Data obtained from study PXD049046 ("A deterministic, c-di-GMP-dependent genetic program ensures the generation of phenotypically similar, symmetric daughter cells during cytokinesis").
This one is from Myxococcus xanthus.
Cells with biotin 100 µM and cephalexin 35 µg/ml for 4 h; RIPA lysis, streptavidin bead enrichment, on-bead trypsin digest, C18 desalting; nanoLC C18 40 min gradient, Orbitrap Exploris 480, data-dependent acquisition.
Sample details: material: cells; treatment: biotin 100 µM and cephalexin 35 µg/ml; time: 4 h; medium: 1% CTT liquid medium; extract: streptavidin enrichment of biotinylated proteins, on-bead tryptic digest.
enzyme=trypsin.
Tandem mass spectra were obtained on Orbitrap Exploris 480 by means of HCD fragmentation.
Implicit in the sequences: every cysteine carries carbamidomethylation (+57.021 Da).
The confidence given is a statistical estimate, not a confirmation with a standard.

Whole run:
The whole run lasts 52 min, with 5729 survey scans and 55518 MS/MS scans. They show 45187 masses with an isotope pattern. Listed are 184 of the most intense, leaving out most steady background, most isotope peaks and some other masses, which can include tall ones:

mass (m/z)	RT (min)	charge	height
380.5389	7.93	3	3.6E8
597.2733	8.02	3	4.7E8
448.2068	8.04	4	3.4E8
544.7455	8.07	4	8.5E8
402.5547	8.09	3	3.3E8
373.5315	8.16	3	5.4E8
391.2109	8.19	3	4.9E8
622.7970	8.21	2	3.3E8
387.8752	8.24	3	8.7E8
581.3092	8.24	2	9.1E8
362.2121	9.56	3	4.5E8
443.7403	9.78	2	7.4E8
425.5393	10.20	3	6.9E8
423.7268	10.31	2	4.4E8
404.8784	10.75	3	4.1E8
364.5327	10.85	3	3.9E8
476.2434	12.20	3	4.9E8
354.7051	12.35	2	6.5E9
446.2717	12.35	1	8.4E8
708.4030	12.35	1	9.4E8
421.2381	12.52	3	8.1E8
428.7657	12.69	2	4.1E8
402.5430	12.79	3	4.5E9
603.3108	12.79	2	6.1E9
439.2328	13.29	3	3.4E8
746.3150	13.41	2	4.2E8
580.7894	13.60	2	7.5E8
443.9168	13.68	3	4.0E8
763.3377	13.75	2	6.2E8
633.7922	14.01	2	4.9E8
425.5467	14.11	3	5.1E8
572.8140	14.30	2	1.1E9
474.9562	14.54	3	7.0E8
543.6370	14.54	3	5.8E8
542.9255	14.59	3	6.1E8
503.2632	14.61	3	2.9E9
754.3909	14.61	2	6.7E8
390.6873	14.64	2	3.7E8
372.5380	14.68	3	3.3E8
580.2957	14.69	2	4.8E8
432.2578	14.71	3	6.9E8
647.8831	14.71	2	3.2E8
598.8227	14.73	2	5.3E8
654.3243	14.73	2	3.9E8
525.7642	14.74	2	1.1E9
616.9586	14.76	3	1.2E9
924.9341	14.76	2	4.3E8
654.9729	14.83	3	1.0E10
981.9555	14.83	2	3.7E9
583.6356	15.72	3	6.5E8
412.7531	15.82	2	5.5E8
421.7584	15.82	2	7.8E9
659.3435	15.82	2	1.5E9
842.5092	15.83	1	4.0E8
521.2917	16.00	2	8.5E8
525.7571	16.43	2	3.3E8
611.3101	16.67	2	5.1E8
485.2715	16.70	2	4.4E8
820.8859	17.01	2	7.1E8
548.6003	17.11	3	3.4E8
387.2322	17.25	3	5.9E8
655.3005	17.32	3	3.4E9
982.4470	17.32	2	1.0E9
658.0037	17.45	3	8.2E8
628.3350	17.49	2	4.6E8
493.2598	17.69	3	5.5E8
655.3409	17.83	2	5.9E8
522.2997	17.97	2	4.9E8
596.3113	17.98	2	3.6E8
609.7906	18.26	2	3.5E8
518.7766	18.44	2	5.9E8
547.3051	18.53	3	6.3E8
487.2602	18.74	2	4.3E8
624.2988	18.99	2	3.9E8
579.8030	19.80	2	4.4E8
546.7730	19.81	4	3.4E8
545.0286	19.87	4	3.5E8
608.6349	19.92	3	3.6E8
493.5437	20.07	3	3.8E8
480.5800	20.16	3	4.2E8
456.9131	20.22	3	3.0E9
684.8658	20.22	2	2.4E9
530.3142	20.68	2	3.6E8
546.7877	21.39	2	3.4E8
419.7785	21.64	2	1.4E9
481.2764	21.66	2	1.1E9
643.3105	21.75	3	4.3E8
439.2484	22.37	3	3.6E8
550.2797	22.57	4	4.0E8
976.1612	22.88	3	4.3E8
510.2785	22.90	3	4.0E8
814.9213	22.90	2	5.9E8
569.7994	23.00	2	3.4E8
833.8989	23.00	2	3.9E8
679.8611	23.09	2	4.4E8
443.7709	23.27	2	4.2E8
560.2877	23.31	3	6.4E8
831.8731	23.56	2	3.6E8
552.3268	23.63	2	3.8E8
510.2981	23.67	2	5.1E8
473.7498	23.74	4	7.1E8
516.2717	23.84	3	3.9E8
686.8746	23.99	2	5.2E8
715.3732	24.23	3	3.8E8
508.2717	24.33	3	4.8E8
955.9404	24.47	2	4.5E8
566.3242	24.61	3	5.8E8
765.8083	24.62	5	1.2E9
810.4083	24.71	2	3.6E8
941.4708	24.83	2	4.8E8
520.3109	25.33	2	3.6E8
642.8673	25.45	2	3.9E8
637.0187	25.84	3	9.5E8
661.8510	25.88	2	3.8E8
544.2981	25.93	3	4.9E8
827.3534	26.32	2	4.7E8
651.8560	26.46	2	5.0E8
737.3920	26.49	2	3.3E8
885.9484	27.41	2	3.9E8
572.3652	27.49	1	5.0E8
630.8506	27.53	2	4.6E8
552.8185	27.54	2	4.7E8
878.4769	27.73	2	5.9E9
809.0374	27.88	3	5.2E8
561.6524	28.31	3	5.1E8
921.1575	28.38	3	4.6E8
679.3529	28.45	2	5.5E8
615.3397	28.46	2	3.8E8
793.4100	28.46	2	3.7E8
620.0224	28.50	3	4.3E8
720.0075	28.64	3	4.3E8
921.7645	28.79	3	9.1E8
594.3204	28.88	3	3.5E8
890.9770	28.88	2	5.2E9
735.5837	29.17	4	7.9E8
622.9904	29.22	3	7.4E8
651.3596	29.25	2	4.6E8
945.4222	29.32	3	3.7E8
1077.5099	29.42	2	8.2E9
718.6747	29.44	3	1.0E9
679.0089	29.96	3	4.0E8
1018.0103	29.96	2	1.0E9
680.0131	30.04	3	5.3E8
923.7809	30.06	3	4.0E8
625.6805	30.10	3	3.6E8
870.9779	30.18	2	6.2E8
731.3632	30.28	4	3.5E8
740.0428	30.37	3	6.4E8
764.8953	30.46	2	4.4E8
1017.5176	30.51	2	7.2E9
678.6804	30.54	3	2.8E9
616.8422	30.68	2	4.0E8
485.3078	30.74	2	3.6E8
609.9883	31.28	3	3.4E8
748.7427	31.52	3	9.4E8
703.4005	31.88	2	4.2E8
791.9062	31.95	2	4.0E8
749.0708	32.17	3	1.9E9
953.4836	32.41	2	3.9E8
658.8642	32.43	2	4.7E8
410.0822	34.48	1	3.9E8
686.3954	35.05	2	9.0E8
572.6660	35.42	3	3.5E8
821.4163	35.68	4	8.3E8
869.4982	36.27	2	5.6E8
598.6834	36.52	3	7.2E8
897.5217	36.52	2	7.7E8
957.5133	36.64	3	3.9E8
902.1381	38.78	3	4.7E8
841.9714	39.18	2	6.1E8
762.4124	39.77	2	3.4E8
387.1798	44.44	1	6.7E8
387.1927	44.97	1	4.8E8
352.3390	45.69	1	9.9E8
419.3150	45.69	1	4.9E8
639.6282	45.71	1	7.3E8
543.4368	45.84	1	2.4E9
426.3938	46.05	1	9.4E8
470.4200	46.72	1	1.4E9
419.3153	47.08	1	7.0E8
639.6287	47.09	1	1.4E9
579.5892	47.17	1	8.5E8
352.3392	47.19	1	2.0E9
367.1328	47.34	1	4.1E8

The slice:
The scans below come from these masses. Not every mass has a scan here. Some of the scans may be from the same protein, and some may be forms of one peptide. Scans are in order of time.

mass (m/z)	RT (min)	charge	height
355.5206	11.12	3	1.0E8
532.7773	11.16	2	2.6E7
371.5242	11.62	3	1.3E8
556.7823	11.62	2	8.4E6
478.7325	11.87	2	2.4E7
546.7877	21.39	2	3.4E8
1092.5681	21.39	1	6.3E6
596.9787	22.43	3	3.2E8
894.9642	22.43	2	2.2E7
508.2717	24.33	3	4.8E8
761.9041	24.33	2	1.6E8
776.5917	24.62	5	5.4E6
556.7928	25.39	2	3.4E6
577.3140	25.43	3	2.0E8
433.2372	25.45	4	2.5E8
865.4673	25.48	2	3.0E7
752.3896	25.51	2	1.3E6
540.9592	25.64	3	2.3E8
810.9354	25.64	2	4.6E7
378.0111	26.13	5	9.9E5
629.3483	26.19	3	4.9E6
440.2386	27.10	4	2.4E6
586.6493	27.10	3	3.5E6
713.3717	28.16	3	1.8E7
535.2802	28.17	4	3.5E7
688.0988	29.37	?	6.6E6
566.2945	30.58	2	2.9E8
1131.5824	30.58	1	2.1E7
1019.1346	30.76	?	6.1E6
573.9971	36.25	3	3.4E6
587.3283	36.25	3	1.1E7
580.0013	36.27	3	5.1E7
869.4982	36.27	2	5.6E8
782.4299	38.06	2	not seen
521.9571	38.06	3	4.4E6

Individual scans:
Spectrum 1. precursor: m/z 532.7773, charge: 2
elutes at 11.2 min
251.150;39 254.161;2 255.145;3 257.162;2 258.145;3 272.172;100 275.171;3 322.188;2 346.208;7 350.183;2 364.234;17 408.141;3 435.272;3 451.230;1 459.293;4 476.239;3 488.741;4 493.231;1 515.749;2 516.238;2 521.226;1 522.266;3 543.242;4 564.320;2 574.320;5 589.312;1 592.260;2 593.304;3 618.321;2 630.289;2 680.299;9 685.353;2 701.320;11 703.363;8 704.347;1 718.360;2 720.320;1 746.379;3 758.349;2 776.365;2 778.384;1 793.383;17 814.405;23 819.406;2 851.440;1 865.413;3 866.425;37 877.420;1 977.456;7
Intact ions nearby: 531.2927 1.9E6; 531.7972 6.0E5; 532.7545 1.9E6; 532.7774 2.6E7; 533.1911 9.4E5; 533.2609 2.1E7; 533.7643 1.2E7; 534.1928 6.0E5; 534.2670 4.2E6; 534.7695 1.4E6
Fragment matches:
m/z 272.172: y2 +PR
m/z 630.289: y5 +END
m/z 701.320: y6 +A
m/z 814.405: y7 +L
m/z 476.239: y8(2+) +H
m/z 251.150: b2 +LH
m/z 364.234: b3 +L
m/z 435.272: b4 +A
m/z 793.383: b7 +END
m/z 254.161: y2-H2O
m/z 255.145: y2-NH3
m/z 776.365: b7-NH3
m/z 322.188: int. HLA
m/z 451.230: int. HLAE
Interpretation: LHLAENDPR (99%)
Probable second peptide in the scan: AQYEDIAQK/2 at m/z 533.26, with y2 275.171, y3 346.208, y4 459.293, y5 574.320, y6 703.363, b6 720.320, y7 866.425

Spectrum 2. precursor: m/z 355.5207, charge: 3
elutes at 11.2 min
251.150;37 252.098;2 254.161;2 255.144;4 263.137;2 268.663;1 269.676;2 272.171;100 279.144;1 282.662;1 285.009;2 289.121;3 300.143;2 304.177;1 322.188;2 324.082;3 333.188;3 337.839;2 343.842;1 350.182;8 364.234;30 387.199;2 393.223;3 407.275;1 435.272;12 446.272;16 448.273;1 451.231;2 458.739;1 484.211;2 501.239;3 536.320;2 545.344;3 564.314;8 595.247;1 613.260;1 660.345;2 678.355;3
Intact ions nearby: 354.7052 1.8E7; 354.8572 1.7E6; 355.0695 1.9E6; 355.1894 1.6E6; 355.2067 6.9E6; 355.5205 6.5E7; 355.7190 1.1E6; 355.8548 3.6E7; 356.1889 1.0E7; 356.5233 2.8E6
The same neutral mass as scan 1, in a different charge state and at about the same time. Recurring here: that scan's b2, b3, b4 and y2.
Fragment matches:
m/z 272.171: y2 +PR
m/z 387.199: y3 +D
m/z 501.239: y4 +N
m/z 251.150: b2 +LH
m/z 364.234: b3 +L
m/z 435.272: b4 +A
m/z 564.314: b5 +E
m/z 282.662: b5(2+)
m/z 678.355: b6 +N
m/z 254.161: y2-H2O
m/z 255.144: y2-NH3
m/z 484.211: y4-NH3
m/z 613.260: y5-NH3
m/z 660.345: b6-H2O
m/z 407.275: a4
m/z 536.320: a5
m/z 322.188: int. HLA
m/z 451.231: int. HLAE
Interpretation: LHLAENDPR (99%)

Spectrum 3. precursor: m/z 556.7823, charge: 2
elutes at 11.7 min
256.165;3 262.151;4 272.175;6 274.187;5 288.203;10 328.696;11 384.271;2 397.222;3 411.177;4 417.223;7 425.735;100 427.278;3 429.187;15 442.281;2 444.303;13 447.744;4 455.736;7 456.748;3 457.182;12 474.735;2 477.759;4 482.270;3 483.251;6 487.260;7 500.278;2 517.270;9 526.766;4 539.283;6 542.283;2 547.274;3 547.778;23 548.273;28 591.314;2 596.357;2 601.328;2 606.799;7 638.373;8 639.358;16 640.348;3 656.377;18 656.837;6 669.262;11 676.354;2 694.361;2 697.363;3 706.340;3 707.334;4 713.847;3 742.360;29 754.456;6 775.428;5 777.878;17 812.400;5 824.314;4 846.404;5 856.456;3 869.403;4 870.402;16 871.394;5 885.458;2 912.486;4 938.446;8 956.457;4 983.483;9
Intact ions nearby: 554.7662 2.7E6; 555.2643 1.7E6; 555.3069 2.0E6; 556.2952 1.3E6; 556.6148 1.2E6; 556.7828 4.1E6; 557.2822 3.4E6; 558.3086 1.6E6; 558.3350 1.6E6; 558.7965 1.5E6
Fragment matches:
m/z 444.303: y3 +LRR
m/z 656.377: y5 +PD
m/z 328.696: y5(2+)
m/z 397.222: y6(2+) +H
m/z 425.735: y7(2+) +G
m/z 483.251: y8(2+) +D
m/z 457.182: b4
m/z 669.262: b6 +PD
m/z 938.446: b8 +LR
m/z 427.278: y3-NH3
m/z 638.373: y5-H2O
m/z 639.358: y5-NH3
m/z 775.428: y6-H2O
m/z 417.223: y7-NH3(2+)
m/z 474.735: y8-NH3(2+)
m/z 429.187: a4
m/z 547.778: prec-H2O(2+)
m/z 548.273: prec-NH3(2+)
m/z 482.270: int. PDLR
Interpretation: FDGHPDLRR (99%)

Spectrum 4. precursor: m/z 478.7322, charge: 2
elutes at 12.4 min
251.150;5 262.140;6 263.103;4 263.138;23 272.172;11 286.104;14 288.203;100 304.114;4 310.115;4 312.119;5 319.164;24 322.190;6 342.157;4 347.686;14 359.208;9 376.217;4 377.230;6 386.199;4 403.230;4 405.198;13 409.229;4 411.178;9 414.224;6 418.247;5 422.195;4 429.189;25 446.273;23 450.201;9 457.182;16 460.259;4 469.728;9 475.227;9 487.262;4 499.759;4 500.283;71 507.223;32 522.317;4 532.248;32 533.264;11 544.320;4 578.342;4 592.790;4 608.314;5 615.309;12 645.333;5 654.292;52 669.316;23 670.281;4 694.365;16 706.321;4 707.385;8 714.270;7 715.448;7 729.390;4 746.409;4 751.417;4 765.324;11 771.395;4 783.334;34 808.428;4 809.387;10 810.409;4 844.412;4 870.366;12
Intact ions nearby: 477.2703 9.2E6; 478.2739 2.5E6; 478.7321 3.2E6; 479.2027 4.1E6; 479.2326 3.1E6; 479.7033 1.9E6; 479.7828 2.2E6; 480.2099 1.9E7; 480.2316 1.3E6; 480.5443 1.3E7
Against scan 3, this peptide measures about 156.10 Da lighter. Recurring here: scan 3's b4. Moved by the same mass, divided by the ion's charge: that scan's y3 to 288.203 (y2 here), y5 to 500.283 (y4 here), y7(2+) to 347.686 (y6(2+) here), y8(2+) to 405.198 (y7(2+) here).
Fragment matches:
m/z 288.203: y2 +LR
m/z 403.230: y3 +D
m/z 500.283: y4 +P
m/z 694.365: y6 +GH
m/z 347.686: y6(2+)
m/z 809.387: y7 +D
m/z 405.198: y7(2+)
m/z 263.103: b2 +FD
m/z 457.182: b4 +GH
m/z 386.199: y3-NH3
m/z 429.189: a4
m/z 469.728: prec-H2O(2+)
m/z 310.115: int. DGH
Interpretation: FDGHPDLR (99%)
Probable second peptide in the scan: SSEFGMGDK/2 at m/z 479.20, with y2 262.140, b3 304.114, y3 319.164, y4 450.201, y5 507.223, y6 654.292, y7 783.334, y8 870.366

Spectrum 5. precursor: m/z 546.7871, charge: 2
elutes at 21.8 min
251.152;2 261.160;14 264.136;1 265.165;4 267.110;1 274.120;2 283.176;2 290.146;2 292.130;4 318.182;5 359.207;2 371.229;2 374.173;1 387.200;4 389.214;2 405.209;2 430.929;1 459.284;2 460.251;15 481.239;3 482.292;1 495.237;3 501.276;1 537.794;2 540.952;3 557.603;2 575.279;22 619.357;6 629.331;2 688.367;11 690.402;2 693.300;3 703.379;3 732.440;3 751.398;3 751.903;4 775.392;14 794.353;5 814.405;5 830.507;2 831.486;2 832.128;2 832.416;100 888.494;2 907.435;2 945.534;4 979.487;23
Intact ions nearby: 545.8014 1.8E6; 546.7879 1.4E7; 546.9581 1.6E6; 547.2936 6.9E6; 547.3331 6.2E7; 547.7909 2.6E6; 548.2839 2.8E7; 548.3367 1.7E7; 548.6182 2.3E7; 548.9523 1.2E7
Fragment matches:
m/z 290.146: y2 +DR
m/z 389.214: y3 +V
m/z 460.251: y4 +A
m/z 575.279: y5 +D
m/z 688.367: y6 +I
m/z 775.392: y7 +S
m/z 832.416: y8 +G
m/z 979.487: y9 +F
m/z 261.160: b2 +LF
m/z 318.182: b3 +G
m/z 405.209: b4 +S
m/z 814.405: y8-H2O
m/z 481.239: y9-H2O(2+)
m/z 387.200: b4-H2O
m/z 274.120: int. FGS-H2O
m/z 292.130: int. FGS
Interpretation: LFGSIDAVDR (99%)
Probable second peptide in the scan: HLPTGIIITCQTER/3 at m/z 546.96, with b2 251.152, b6 619.357, y5 693.300, b7 732.440, y7 907.435

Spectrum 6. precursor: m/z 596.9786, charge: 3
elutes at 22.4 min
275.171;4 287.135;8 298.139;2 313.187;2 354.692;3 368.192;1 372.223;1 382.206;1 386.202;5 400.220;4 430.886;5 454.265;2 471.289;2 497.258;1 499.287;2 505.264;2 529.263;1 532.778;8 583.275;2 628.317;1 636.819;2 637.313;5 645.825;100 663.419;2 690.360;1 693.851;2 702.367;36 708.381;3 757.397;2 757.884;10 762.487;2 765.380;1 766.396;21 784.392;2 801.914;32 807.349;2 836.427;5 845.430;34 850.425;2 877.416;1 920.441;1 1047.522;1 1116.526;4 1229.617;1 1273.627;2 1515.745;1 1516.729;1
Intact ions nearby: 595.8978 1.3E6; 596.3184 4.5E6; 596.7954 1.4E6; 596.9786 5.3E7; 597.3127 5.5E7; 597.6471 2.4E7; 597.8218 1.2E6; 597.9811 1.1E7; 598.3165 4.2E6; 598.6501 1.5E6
Fragment matches:
m/z 708.381: y5
m/z 354.692: y5(2+)
m/z 497.258: y8(2+) +VAD
m/z 532.778: y9(2+) +A
m/z 645.825: y11(2+) +PE
m/z 702.367: y12(2+) +L
m/z 766.396: y13(2+) +Q
m/z 801.914: y14(2+) +A
m/z 845.430: y15(2+) +S
m/z 386.202: b4
m/z 499.287: b5 +L
m/z 877.416: y7-NH3
m/z 1047.522: y9-NH3
m/z 636.819: y11-H2O(2+)
m/z 637.313: y11-NH3(2+)
m/z 693.851: y12-NH3(2+)
m/z 757.397: y13-H2O(2+)
m/z 757.884: y13-NH3(2+)
m/z 836.427: y15-H2O(2+)
m/z 368.192: b4-H2O
m/z 471.289: a5
m/z 287.135: int. SAQ
m/z 298.139: int. PEA
m/z 313.187: int. AQL
m/z 400.220: int. SAQL
m/z 583.275: int. PEAVAD
Interpretation: VSAQLPEAVADRYVDR (99%)

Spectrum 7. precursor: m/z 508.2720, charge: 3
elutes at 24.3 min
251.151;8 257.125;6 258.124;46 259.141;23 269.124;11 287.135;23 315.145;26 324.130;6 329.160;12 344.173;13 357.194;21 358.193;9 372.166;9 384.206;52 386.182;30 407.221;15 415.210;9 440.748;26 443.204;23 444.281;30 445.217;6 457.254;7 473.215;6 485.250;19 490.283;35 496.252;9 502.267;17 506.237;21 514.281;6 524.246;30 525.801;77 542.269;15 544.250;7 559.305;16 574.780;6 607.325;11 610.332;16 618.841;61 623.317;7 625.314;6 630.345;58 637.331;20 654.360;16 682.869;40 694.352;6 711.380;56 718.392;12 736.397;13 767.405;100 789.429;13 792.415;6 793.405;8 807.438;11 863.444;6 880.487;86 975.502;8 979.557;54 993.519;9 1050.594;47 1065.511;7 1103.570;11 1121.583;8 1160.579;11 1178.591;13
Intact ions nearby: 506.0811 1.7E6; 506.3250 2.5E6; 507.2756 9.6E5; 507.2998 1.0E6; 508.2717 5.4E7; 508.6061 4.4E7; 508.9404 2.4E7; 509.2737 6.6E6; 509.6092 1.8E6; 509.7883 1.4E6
Fragment matches:
m/z 444.281: y4
m/z 559.305: y5 +D
m/z 630.345: y6 +A
m/z 767.405: y7 +H
m/z 384.206: y7(2+)
m/z 880.487: y8 +I
m/z 440.748: y8(2+)
m/z 979.557: y9 +V
m/z 490.283: y9(2+)
m/z 1050.594: y10 +A
m/z 525.801: y10(2+)
m/z 618.841: y11(2+) +W
m/z 654.360: y12(2+) +A
m/z 682.869: y13(2+) +G
m/z 711.380: y14(2+) +G
m/z 287.135: b4
m/z 473.215: b5 +W
m/z 544.250: b6 +A
m/z 610.332: y11-NH3(2+)
m/z 269.124: b4-H2O
m/z 625.314: b7-H2O
m/z 574.780: b12-H2O(2+)
m/z 259.141: a4
m/z 445.217: a5
m/z 502.267: prec-H2O(3+)
m/z 251.151: int. IH
m/z 258.124: int. AW
m/z 315.145: int. GAW
m/z 324.130: int. HAD
m/z 329.160: int. AWA
m/z 357.194: int. WAV
m/z 372.166: int. GGAW
m/z 386.182: int. GAWA
Interpretation: TGGAWAVIHADSLPK (99%)

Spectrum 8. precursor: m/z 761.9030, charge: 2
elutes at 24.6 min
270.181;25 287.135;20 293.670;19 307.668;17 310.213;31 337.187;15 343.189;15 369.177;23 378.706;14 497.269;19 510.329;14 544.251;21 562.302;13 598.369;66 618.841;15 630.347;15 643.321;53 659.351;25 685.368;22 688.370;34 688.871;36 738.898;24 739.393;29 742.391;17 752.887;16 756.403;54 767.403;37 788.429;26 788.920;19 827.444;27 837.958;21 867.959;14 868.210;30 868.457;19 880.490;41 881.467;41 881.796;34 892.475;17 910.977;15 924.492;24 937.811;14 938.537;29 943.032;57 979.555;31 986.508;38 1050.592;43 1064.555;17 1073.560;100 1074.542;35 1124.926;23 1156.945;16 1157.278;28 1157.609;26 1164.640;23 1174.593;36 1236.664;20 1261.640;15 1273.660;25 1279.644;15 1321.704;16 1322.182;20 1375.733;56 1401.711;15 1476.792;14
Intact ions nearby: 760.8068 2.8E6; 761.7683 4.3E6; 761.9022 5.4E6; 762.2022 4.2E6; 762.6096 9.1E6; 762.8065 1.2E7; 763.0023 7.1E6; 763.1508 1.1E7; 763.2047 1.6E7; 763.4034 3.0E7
Same neutral mass as scan 7, in a different charge state and at about the same time. The peaks in common include scan 7's b4, b6, y6, y7, y8, y9, y10 and y11(2+).
Fragment matches:
m/z 630.347: y6
m/z 767.403: y7 +H
m/z 880.490: y8 +I
m/z 979.555: y9 +V
m/z 1050.592: y10 +A
m/z 1236.664: y11 +W
m/z 618.841: y11(2+)
m/z 287.135: b4
m/z 544.251: b6 +WA
m/z 643.321: b7 +V
m/z 756.403: b8 +I
m/z 1279.644: b13
m/z 1261.640: b13-H2O
Interpretation: TGGAWAVIHADSLPK (99%)

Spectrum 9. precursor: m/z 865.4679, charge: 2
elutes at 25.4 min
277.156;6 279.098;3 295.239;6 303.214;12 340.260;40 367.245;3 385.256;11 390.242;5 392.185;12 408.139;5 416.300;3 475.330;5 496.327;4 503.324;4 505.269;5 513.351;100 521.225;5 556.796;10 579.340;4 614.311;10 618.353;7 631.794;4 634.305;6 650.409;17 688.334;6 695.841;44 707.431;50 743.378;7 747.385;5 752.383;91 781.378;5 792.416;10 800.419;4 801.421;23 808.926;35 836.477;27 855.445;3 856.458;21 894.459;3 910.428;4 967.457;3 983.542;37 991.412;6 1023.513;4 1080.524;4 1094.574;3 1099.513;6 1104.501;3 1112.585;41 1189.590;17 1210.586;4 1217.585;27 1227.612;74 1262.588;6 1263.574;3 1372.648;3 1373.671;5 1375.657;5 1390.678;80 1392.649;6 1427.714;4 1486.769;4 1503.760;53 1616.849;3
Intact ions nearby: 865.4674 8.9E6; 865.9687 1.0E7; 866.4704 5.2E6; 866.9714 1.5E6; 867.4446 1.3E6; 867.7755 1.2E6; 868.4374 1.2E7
Fragment matches:
m/z 303.214: y2 +RK
m/z 416.300: y3 +L
m/z 513.351: y4 +P
m/z 650.409: y5 +H
m/z 707.431: y6 +G
m/z 836.477: y7 +E
m/z 983.542: y8 +F
m/z 1112.585: y9 +E
m/z 556.796: y9(2+)
m/z 1227.612: y10 +D
m/z 614.311: y10(2+)
m/z 1390.678: y11 +Y
m/z 695.841: y11(2+)
m/z 1503.760: y12 +L
m/z 752.383: y12(2+)
m/z 1616.849: y13 +L
m/z 808.926: y13(2+)
m/z 340.260: b3 +ILL
m/z 503.324: b4 +Y
m/z 618.353: b5 +D
m/z 747.385: b6 +E
m/z 894.459: b7 +F
m/z 1023.513: b8 +E
m/z 1080.524: b9 +G
m/z 1217.585: b10 +H
m/z 1427.714: b12 +PL
m/z 792.416: b13(2+) +R
m/z 496.327: y4-NH3
m/z 1094.574: y9-H2O
m/z 1210.586: y10-NH3
m/z 743.378: y12-H2O(2+)
m/z 800.419: y13-NH3(2+)
m/z 475.330: a4
m/z 1189.590: a10
m/z 856.458: prec-H2O(2+)
m/z 277.156: int. LY
m/z 279.098: int. YD
m/z 367.245: int. PLR
m/z 390.242: int. LLY
m/z 392.185: int. LYD
m/z 408.139: int. YDE
m/z 505.269: int. LLYD
m/z 521.225: int. LYDE
Interpretation: ILLYDEFEGHPLRK (99%)

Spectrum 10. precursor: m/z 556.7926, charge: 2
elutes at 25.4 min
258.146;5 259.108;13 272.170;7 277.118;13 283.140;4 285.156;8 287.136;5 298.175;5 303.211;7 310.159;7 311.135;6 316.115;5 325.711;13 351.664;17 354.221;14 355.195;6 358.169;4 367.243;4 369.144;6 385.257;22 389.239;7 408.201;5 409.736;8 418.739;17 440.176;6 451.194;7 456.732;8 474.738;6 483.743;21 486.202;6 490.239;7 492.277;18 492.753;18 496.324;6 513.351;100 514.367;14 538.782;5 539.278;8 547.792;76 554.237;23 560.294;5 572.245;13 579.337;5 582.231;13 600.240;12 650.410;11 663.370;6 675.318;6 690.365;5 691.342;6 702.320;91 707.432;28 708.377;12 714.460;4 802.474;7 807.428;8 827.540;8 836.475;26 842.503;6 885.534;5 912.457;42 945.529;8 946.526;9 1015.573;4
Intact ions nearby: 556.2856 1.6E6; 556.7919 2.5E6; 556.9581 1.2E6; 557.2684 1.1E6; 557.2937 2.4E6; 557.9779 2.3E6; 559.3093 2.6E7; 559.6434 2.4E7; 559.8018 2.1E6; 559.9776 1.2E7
Relative to scan 9, this peptide measures about 617.35 Da lighter. Shared peaks include that scan's y2, y4, y5, y6 and y7. Moved by the same mass, divided by the ion's charge: scan 9's b10 to 600.240 (b5 here), b13(2+) to 483.743 (b8(2+) here).
Fragment matches:
m/z 303.211: y2 +RK
m/z 513.351: y4 +PL
m/z 650.410: y5 +H
m/z 325.711: y5(2+)
m/z 707.432: y6 +G
m/z 354.221: y6(2+)
m/z 836.475: y7 +E
m/z 418.739: y7(2+)
m/z 492.277: y8(2+) +F
m/z 277.118: b2 +EF
m/z 600.240: b5 +EGH
m/z 483.743: b8(2+) +PLR
m/z 496.324: y4-NH3
m/z 409.736: y7-H2O(2+)
m/z 259.108: b2-H2O
m/z 582.231: b5-H2O
m/z 474.738: b8-H2O(2+)
m/z 572.245: a5
m/z 547.792: prec-H2O(2+)
m/z 367.243: int. PLR
Interpretation: EFEGHPLRK (99%)

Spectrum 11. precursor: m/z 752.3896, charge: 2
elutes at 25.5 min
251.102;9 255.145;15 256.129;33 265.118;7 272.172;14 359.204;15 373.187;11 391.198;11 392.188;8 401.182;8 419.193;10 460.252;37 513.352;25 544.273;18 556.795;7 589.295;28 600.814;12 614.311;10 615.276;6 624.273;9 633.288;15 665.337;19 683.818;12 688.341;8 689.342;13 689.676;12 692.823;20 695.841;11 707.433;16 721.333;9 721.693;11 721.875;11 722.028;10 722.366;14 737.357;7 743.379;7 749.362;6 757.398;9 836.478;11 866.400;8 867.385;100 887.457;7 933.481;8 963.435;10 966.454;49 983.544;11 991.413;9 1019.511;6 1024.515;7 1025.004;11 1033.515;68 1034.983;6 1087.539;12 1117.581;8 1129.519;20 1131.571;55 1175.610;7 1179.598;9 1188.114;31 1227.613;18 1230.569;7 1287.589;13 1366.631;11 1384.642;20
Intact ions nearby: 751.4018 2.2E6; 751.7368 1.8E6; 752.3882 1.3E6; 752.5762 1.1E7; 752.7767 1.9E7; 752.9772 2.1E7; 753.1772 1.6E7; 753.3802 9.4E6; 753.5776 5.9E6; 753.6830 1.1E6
Relative to scan 9, the neutral mass is about 226.16 Da lighter. The peaks in common include scan 9's y4, y6, y7, y8, y9(2+), y10, y10(2+) and y11(2+). Shifted by that mass: that scan's b10 to 991.413 (b8 here).
Fragment matches:
m/z 513.352: y4
m/z 707.433: y6 +GH
m/z 836.478: y7 +E
m/z 983.544: y8 +F
m/z 556.795: y9(2+) +E
m/z 1227.613: y10 +D
m/z 614.311: y10(2+)
m/z 695.841: y11(2+) +Y
m/z 991.413: b8
m/z 743.379: prec-H2O(2+)
Interpretation: LYDEFEGHPLRK (90%)

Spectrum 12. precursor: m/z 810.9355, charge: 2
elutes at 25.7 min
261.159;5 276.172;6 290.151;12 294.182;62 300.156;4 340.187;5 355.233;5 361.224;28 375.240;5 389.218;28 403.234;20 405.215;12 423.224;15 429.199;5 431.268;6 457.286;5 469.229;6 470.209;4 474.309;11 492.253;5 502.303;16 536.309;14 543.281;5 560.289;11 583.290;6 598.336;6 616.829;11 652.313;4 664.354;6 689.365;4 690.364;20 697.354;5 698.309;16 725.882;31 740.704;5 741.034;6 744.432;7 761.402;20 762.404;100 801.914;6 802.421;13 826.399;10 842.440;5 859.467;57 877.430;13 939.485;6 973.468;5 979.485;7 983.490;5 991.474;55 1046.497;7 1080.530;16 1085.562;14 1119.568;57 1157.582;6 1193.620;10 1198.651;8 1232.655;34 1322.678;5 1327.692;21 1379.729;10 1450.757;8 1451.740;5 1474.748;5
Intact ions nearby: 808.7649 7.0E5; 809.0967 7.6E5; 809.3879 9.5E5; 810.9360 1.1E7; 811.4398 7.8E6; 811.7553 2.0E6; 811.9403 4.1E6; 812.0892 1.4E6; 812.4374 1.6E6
Fragment matches:
m/z 294.182: y2 +FK
m/z 423.224: y3 +E
m/z 536.309: y4 +L
m/z 762.404: y6 +PE
m/z 877.430: y7 +D
m/z 991.474: y8 +N
m/z 1119.568: y9 +K
m/z 560.289: y9(2+)
m/z 1232.655: y10 +L
m/z 616.829: y10(2+)
m/z 1379.729: y11 +F
m/z 690.364: y11(2+)
m/z 1450.757: y12 +A
m/z 725.882: y12(2+)
m/z 761.402: y13(2+) +A
m/z 389.218: b4
m/z 502.303: b5 +L
m/z 859.467: b8 +KND
m/z 1085.562: b10 +PE
m/z 543.281: b10(2+)
m/z 1198.651: b11 +L
m/z 1327.692: b12 +E
m/z 664.354: b12(2+)
m/z 1474.748: b13 +F
m/z 276.172: y2-H2O
m/z 405.215: y3-H2O
m/z 973.468: y8-H2O
m/z 842.440: b8-NH3
m/z 939.485: b9-NH3
m/z 361.224: a4
m/z 474.309: a5
m/z 802.421: prec-NH3(2+)
m/z 261.159: int. FL
m/z 290.151: int. AAF
m/z 340.187: int. PEL
m/z 403.234: int. AAFL
m/z 469.229: int. PELE
Interpretation: VAAFLKNDPELEFK (99%)

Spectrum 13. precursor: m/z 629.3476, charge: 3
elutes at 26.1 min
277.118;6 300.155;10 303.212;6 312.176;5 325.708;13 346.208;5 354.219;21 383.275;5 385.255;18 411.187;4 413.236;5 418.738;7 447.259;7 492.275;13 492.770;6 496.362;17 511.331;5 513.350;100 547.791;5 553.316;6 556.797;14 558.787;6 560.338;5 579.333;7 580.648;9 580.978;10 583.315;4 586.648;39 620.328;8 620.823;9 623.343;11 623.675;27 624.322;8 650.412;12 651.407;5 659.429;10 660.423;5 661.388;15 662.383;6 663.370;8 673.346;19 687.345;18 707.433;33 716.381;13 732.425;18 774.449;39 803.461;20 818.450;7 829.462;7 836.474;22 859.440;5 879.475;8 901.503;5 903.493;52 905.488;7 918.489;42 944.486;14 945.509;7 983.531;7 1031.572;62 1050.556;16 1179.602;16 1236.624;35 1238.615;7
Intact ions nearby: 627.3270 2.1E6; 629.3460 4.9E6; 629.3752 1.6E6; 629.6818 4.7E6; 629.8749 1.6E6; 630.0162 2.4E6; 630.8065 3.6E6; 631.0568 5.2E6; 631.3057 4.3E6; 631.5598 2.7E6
Compared with scan 9, this peptide measures about 156.10 Da heavier. Shared peaks include that scan's y2, y4, y5, y6, y7, y8 and y9(2+). Moved by the same mass: that scan's b3 to 496.362 (b4 here), b4 to 659.429 (b5 here), b5 to 774.449 (b6 here), b6 to 903.493 (b7 here), b7 to 1050.556 (b8 here).
Fragment matches:
m/z 303.212: y2 +RK
m/z 513.350: y4 +PL
m/z 650.412: y5 +H
m/z 325.708: y5(2+)
m/z 707.433: y6 +G
m/z 354.219: y6(2+)
m/z 836.474: y7 +E
m/z 418.738: y7(2+)
m/z 983.531: y8 +F
m/z 492.275: y8(2+)
m/z 556.797: y9(2+) +E
m/z 383.275: b3 +RIL
m/z 496.362: b4 +L
m/z 659.429: b5 +Y
m/z 774.449: b6 +D
m/z 903.493: b7 +E
m/z 1050.556: b8 +F
m/z 1179.602: b9 +E
m/z 1236.624: b10 +G
m/z 687.345: b11(2+) +H
m/z 547.791: y9-H2O(2+)
m/z 623.343: prec-H2O(3+)
m/z 623.675: prec-NH3(3+)
m/z 277.118: int. EF
Interpretation: RILLYDEFEGHPLRK (99%)

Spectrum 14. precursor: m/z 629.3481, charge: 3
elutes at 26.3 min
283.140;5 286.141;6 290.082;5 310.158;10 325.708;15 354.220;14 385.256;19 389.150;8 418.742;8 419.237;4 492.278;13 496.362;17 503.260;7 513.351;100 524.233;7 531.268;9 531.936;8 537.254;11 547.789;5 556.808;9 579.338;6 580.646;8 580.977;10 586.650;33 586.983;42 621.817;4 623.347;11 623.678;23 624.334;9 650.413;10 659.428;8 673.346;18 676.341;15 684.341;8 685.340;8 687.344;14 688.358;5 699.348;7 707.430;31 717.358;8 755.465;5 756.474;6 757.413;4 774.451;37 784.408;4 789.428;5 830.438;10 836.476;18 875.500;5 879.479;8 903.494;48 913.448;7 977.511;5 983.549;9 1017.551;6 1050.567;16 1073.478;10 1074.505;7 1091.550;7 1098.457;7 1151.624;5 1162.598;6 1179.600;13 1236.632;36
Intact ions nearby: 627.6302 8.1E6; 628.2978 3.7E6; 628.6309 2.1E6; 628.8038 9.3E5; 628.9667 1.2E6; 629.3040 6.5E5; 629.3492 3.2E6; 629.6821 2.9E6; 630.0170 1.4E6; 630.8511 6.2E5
Same precursor as scan 13 and at about the same time. The peaks in common include that scan's y5, y5(2+), y6, y6(2+), y7, y7(2+), y8 and y8(2+).
Fragment matches:
m/z 513.351: y4
m/z 650.413: y5 +H
m/z 325.708: y5(2+)
m/z 707.430: y6 +G
m/z 354.220: y6(2+)
m/z 836.476: y7 +E
m/z 418.742: y7(2+)
m/z 983.549: y8 +F
m/z 492.278: y8(2+)
m/z 496.362: b4
m/z 659.428: b5 +Y
m/z 774.451: b6 +D
m/z 903.494: b7 +E
m/z 1050.567: b8 +F
m/z 1179.600: b9 +E
m/z 1236.632: b10 +G
m/z 687.344: b11(2+) +H
m/z 547.789: y9-H2O(2+)
m/z 1162.598: b9-NH3
m/z 875.500: a7
m/z 623.347: prec-H2O(3+)
m/z 623.678: prec-NH3(3+)
Interpretation: RILLYDEFEGHPLRK (99%)

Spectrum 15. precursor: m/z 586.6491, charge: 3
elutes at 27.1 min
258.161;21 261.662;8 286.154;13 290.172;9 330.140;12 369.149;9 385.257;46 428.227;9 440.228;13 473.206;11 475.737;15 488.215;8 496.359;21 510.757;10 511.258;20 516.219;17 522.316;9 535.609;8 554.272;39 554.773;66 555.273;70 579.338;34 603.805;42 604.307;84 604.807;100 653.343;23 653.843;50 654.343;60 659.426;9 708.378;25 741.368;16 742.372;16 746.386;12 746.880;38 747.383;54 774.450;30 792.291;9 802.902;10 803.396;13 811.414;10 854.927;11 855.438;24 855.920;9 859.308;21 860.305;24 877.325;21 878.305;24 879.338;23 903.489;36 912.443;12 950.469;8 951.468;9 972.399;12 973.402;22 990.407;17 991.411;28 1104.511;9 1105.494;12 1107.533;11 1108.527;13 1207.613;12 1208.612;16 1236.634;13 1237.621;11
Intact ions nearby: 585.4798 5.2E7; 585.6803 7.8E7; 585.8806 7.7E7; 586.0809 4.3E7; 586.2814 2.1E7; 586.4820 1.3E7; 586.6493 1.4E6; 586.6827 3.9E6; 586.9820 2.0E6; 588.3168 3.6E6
Compared with scan 13, the neutral mass is about 128.10 Da lighter. Shared peaks include that scan's b4, b5, b6, b7 and b10. Moved by the same mass, divided by the ion's charge: that scan's y4 to 385.257 (y3 here), y5 to 522.316 (y4 here), y5(2+) to 261.662 (y4(2+) here), y6 to 579.338 (y5 here), y6(2+) to 290.172 (y5(2+) here).
Fragment matches:
m/z 385.257: y3 +PLR
m/z 522.316: y4 +H
m/z 261.662: y4(2+)
m/z 579.338: y5 +G
m/z 290.172: y5(2+)
m/z 708.378: y6 +E
m/z 855.438: y7 +F
m/z 428.227: y7(2+)
m/z 496.359: b4
m/z 659.426: b5 +Y
m/z 774.450: b6 +D
m/z 903.489: b7 +E
m/z 1236.634: b10 +FEG
Interpretation: RILLYDEFEGHPLR (99%)

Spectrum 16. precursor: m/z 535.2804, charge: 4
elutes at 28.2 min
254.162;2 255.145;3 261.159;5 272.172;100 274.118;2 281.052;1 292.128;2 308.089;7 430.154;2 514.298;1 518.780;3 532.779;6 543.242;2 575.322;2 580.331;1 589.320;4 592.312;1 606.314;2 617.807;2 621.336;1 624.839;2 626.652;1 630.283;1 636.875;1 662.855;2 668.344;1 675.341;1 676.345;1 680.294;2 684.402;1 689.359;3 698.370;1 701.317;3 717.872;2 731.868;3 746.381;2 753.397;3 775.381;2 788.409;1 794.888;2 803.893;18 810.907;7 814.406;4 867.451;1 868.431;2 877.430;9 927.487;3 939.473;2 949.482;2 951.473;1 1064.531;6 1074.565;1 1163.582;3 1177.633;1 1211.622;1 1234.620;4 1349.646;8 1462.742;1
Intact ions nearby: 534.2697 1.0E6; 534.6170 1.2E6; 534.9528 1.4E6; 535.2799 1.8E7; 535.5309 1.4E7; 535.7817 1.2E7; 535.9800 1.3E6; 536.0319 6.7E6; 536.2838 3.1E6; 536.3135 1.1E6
Relative to scan 1, this peptide measures about 1073.55 Da heavier. The peaks in common include that scan's y2, y5, y6 and y7.
Fragment matches:
m/z 272.172: y2 +PR
m/z 630.283: y5 +END
m/z 701.317: y6 +A
m/z 814.406: y7 +L
m/z 951.473: y8 +H
m/z 1064.531: y9 +L
m/z 532.779: y9(2+)
m/z 668.344: y11(2+) +DR
m/z 717.872: y12(2+) +V
m/z 753.397: y13(2+) +A
m/z 810.907: y14(2+) +D
m/z 867.451: y15(2+) +I
m/z 939.473: y17(2+) +GS
m/z 626.652: y17(3+)
m/z 261.159: b2 +LF
m/z 1074.565: b10
m/z 662.855: b12(2+) +LH
m/z 254.162: y2-H2O
m/z 255.145: y2-NH3
m/z 274.118: int. FGS-H2O
m/z 292.128: int. FGS
m/z 430.154: int. AEND
Interpretation: LFGSIDAVDRLHLAENDPR (99%)

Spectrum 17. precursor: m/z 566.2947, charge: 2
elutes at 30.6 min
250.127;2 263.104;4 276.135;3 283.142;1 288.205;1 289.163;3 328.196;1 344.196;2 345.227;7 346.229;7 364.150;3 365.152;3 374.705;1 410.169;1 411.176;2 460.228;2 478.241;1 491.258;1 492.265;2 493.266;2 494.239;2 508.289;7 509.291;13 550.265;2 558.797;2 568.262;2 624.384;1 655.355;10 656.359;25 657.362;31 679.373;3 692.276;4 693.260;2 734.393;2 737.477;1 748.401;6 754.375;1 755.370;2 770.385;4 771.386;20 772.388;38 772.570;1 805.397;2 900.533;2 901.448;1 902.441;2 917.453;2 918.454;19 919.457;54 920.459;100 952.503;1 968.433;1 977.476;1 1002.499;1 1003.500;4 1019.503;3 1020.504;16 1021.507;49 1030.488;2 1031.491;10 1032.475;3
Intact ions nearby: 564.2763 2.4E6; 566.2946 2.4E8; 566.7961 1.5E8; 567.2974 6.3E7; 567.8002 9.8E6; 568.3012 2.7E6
Fragment matches:
m/z 288.205: y2 +IR
m/z 345.227: y3 +G
m/z 508.289: y4 +Y
m/z 655.355: y5 +F
m/z 770.385: y6 +D
m/z 917.453: y7 +F
m/z 328.196: y3-NH3
m/z 491.258: y4-NH3
m/z 344.196: b3-H2O
Interpretation: LTFDFYGIR (90%)

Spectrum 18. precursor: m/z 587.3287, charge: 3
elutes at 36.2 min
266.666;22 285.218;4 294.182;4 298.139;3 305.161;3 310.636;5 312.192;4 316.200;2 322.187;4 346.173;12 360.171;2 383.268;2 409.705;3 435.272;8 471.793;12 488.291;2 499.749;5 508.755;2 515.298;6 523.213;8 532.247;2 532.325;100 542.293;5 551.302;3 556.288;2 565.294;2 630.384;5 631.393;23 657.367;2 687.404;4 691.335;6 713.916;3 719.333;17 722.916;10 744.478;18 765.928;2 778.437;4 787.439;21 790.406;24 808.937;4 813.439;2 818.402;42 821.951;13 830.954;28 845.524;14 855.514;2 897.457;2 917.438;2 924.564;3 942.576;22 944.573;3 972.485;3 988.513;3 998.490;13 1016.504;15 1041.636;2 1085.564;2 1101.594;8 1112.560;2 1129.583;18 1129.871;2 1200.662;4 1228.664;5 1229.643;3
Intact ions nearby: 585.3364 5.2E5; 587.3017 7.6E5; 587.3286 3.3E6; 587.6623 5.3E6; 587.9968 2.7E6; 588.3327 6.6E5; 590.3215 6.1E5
Fragment matches: no ion series assigned
Interpretation: not identified

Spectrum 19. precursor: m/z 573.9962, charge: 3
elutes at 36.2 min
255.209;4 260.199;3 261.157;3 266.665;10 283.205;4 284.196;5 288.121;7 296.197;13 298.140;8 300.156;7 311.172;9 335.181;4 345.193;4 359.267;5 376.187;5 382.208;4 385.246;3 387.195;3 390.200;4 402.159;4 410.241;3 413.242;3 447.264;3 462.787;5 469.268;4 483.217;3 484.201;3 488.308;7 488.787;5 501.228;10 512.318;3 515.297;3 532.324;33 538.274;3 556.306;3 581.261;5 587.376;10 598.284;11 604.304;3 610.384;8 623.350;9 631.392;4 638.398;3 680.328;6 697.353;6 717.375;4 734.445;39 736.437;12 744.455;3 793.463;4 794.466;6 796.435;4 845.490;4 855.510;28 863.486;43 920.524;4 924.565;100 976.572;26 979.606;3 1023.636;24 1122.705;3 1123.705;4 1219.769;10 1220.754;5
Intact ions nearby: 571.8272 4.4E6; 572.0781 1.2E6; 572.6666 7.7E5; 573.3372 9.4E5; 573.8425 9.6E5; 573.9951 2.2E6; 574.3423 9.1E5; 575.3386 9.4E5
Fragment matches:
m/z 532.324: y4
m/z 266.665: y4(2+)
m/z 631.392: y5 +V
m/z 924.565: y8 +PT(-18.01)L
m/z 462.787: y8(2+)
m/z 1023.636: y9 +V
m/z 512.318: y9(2+)
m/z 1122.705: y10 +V
m/z 1219.769: y11 +P
m/z 610.384: y11(2+)
m/z 387.195: b4
m/z 501.228: b5 +N
m/z 598.284: b6 +P
m/z 697.353: b7 +V
m/z 515.297: y4-NH3
m/z 298.140: b3-H2O
m/z 483.217: b5-H2O
m/z 484.201: b5-NH3
m/z 581.261: b6-NH3
m/z 680.328: b7-NH3
m/z 288.121: int. SEA
m/z 296.197: int. PVV
m/z 311.172: int. NPV
m/z 382.208: int. ANPV
m/z 402.159: int. SEAN
m/z 410.241: int. NPVV
m/z 1123.705: y10 isotope
Interpretation: VSEANPVVPT(-18.01)LVPLFR (40%); else anything else (60%)

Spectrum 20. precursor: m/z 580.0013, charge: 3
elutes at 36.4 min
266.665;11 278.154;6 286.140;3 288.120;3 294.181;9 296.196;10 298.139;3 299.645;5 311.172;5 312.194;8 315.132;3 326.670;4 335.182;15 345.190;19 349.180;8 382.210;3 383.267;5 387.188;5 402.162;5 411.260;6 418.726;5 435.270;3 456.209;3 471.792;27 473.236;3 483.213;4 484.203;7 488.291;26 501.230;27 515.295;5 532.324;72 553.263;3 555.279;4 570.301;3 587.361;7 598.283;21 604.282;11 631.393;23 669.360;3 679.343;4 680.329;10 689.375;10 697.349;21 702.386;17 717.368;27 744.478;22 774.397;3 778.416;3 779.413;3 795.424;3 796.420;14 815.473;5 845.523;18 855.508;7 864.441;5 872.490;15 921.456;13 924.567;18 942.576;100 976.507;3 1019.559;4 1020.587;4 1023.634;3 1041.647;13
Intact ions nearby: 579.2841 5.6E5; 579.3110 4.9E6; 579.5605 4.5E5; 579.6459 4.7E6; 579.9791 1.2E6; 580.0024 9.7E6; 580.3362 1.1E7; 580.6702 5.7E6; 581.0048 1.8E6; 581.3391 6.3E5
Fragment matches:
m/z 435.270: y3 +LFR
m/z 532.324: y4 +P
m/z 266.665: y4(2+)
m/z 631.393: y5 +V
m/z 744.478: y6 +L
m/z 845.523: y7 +T
m/z 942.576: y8 +P
m/z 471.792: y8(2+)
m/z 1041.647: y9 +V
m/z 387.188: b4
m/z 501.230: b5 +N
m/z 598.283: b6 +P
m/z 697.349: b7 +V
m/z 796.420: b8 +V
m/z 515.295: y4-NH3
m/z 924.567: y8-H2O
m/z 1023.634: y9-H2O
m/z 298.139: b3-H2O
m/z 484.203: b5-NH3
m/z 679.343: b7-H2O
m/z 680.329: b7-NH3
m/z 778.416: b8-H2O
m/z 976.507: b10-H2O
m/z 473.236: a5
m/z 669.360: a7
m/z 288.120: int. SEA
m/z 294.181: int. PTL-H2O
m/z 296.196: int. PVV
m/z 311.172: int. NPV
m/z 312.194: int. PTL
m/z 315.132: int. EAN
m/z 382.210: int. ANPV
m/z 402.162: int. SEAN
m/z 411.260: int. VPTL
Interpretation: VSEANPVVPTLVPLFR (99%)
Probable second peptide in the scan: FGGRDAIFGLDVPLMK/3 at m/z 579.31, with y2 278.154, y4 488.291, y5 587.361, b6 604.282, y6 702.386, b7 717.368, y7 815.473, b8 864.441, y8 872.490, b9 921.456, y9 1019.559

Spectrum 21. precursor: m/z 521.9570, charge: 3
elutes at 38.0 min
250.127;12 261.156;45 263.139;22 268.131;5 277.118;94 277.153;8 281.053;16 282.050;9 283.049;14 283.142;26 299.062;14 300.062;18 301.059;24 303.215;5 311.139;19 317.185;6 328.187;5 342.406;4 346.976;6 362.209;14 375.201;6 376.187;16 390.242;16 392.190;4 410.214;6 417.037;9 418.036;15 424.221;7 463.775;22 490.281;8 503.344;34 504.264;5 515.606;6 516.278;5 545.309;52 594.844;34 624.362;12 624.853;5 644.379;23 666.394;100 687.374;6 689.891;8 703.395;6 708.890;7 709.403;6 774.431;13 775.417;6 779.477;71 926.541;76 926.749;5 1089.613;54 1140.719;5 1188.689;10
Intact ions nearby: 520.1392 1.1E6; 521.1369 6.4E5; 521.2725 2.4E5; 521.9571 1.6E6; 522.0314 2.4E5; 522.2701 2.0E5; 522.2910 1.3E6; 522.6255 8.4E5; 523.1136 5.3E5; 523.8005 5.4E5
Fragment matches:
m/z 303.215: y2 +KR
m/z 666.394: y5 +YSL
m/z 779.477: y6 +L
m/z 390.242: y6(2+)
m/z 926.541: y7 +F
m/z 463.775: y7(2+)
m/z 1089.613: y8 +Y
m/z 545.309: y8(2+)
m/z 1188.689: y9 +V
m/z 594.844: y9(2+)
m/z 644.379: y10(2+) +V
m/z 708.890: y11(2+) +E
m/z 277.118: b2 +FE
m/z 376.187: b3 +V
m/z 516.278: prec-NH3(3+)
m/z 263.139: int. VY
m/z 277.153: int. LY
m/z 283.142: int. YF-CO
m/z 311.139: int. YF
m/z 328.187: int. EVV
m/z 362.209: int. VVY
m/z 424.221: int. YFL
Interpretation: FEVVYFLYSLKR (99%)

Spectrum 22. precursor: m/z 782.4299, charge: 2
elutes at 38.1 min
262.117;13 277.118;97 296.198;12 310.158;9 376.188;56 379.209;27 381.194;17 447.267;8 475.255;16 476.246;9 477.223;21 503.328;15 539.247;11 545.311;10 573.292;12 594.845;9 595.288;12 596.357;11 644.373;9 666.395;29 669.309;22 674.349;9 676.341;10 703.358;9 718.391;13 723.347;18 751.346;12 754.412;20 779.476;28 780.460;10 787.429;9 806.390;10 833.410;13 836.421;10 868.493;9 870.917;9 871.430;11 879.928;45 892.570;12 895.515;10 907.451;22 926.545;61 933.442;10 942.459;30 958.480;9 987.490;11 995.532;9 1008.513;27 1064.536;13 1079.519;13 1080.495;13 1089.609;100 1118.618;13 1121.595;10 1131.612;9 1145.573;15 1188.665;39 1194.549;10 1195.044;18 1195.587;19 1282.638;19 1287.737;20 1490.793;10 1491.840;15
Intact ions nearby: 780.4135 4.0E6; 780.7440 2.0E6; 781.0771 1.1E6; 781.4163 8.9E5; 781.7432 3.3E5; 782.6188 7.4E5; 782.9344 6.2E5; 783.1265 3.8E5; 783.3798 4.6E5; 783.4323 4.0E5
Same neutral mass as scan 21, at another charge and at about the same time. Recurring here: that scan's y5, y6, y7, y8, y8(2+), y9, y9(2+) and y10(2+).
Fragment matches:
m/z 503.328: y4
m/z 666.395: y5 +Y
m/z 779.476: y6 +L
m/z 926.545: y7 +F
m/z 1089.609: y8 +Y
m/z 545.311: y8(2+)
m/z 1188.665: y9 +V
m/z 594.845: y9(2+)
m/z 1287.737: y10 +V
m/z 644.373: y10(2+)
m/z 277.118: b2 +FE
m/z 376.188: b3 +V
m/z 475.255: b4 +V
Interpretation: FEVVYFLYSLKR (99%)

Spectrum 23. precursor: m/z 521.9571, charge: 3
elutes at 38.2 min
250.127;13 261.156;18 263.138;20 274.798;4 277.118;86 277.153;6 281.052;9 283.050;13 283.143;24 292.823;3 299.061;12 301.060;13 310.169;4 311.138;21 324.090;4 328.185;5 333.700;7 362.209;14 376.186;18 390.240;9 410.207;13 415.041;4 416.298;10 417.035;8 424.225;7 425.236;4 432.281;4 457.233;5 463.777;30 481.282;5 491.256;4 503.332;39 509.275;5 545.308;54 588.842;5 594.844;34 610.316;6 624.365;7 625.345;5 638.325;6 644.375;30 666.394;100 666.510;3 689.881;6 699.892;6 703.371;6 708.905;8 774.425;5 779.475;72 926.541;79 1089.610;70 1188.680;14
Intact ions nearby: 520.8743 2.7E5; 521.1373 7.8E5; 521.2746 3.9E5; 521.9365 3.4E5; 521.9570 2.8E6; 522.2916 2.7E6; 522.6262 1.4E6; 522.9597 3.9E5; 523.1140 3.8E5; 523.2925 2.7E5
The same precursor as scan 21 and at about the same time. Recurring here: that scan's y7, y7(2+), y8, y8(2+), y9, y9(2+), y10(2+) and y11(2+).
Fragment matches:
m/z 416.298: y3 +LKR
m/z 503.332: y4 +S
m/z 666.394: y5 +Y
m/z 333.700: y5(2+)
m/z 779.475: y6 +L
m/z 390.240: y6(2+)
m/z 926.541: y7 +F
m/z 463.777: y7(2+)
m/z 1089.610: y8 +Y
m/z 545.308: y8(2+)
m/z 1188.680: y9 +V
m/z 594.844: y9(2+)
m/z 644.375: y10(2+) +V
m/z 708.905: y11(2+) +E
m/z 277.118: b2 +FE
m/z 376.186: b3 +V
m/z 638.325: b5 +VY
m/z 699.892: y11-H2O(2+)
m/z 263.138: int. VY
m/z 277.153: int. LY
m/z 283.143: int. YF-CO
m/z 311.138: int. YF
m/z 328.185: int. EVV
m/z 362.209: int. VVY
m/z 410.207: int. VYF
m/z 424.225: int. YFL
m/z 509.275: int. VVYF
Interpretation: FEVVYFLYSLKR (99%)

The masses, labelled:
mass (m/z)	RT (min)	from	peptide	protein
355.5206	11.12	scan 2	LHLAENDPR	nuoC
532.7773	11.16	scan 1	LHLAENDPR	nuoC
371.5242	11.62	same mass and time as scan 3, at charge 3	FDGHPDLRR	nuoC
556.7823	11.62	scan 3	FDGHPDLRR	nuoC
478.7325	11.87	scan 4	FDGHPDLR	nuoC
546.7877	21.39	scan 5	LFGSIDAVDR	nuoC
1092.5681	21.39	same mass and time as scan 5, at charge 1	LFGSIDAVDR	nuoC
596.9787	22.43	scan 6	VSAQLPEAVADRYVDR	nuoC
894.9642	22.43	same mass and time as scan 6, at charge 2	VSAQLPEAVADRYVDR	nuoC
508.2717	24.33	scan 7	TGGAWAVIHADSLPK	nuoC
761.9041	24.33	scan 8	TGGAWAVIHADSLPK	nuoC
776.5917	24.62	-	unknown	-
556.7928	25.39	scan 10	EFEGHPLRK	nuoC
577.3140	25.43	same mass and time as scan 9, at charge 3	ILLYDEFEGHPLRK	nuoC
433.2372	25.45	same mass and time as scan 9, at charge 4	ILLYDEFEGHPLRK	nuoC
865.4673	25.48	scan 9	ILLYDEFEGHPLRK	nuoC
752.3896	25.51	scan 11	LYDEFEGHPLRK	nuoC
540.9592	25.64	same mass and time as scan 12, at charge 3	VAAFLKNDPELEFK	nuoC
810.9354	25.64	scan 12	VAAFLKNDPELEFK	nuoC
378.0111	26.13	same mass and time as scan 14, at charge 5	RILLYDEFEGHPLRK	nuoC
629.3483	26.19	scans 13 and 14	RILLYDEFEGHPLRK	nuoC
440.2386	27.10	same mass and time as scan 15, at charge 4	RILLYDEFEGHPLR	nuoC
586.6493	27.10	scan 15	RILLYDEFEGHPLR	nuoC
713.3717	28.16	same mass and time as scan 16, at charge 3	LFGSIDAVDRLHLAENDPR	nuoC
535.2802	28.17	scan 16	LFGSIDAVDRLHLAENDPR	nuoC
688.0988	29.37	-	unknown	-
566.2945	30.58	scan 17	LTFDFYGIR	nuoC
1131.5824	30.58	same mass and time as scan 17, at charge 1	LTFDFYGIR	nuoC
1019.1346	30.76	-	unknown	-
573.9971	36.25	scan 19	VSEANPVVPT(-18.01)LVPLFR (only a guess)	nuoC, if the peptide is right
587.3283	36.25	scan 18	unknown	-
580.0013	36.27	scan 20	VSEANPVVPTLVPLFR	nuoC
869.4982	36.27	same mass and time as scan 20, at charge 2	VSEANPVVPTLVPLFR	nuoC
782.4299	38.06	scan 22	FEVVYFLYSLKR	nuoC
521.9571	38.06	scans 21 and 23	FEVVYFLYSLKR	nuoC

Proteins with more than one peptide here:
- Scans 1, 2, 3, 4, 5, 6, 7, 8, 9, 10, 11, 12, 13, 14, 15, 16, 17, 20, 21, 22 and 23: 16 peptides of NADH-quinone oxidoreductase subunit C (nuoC, A0A4Y6CT84). These scans cover residues 4-79, 89-104 and 112-143 of its 172 residues. Scan 19 may belong here too.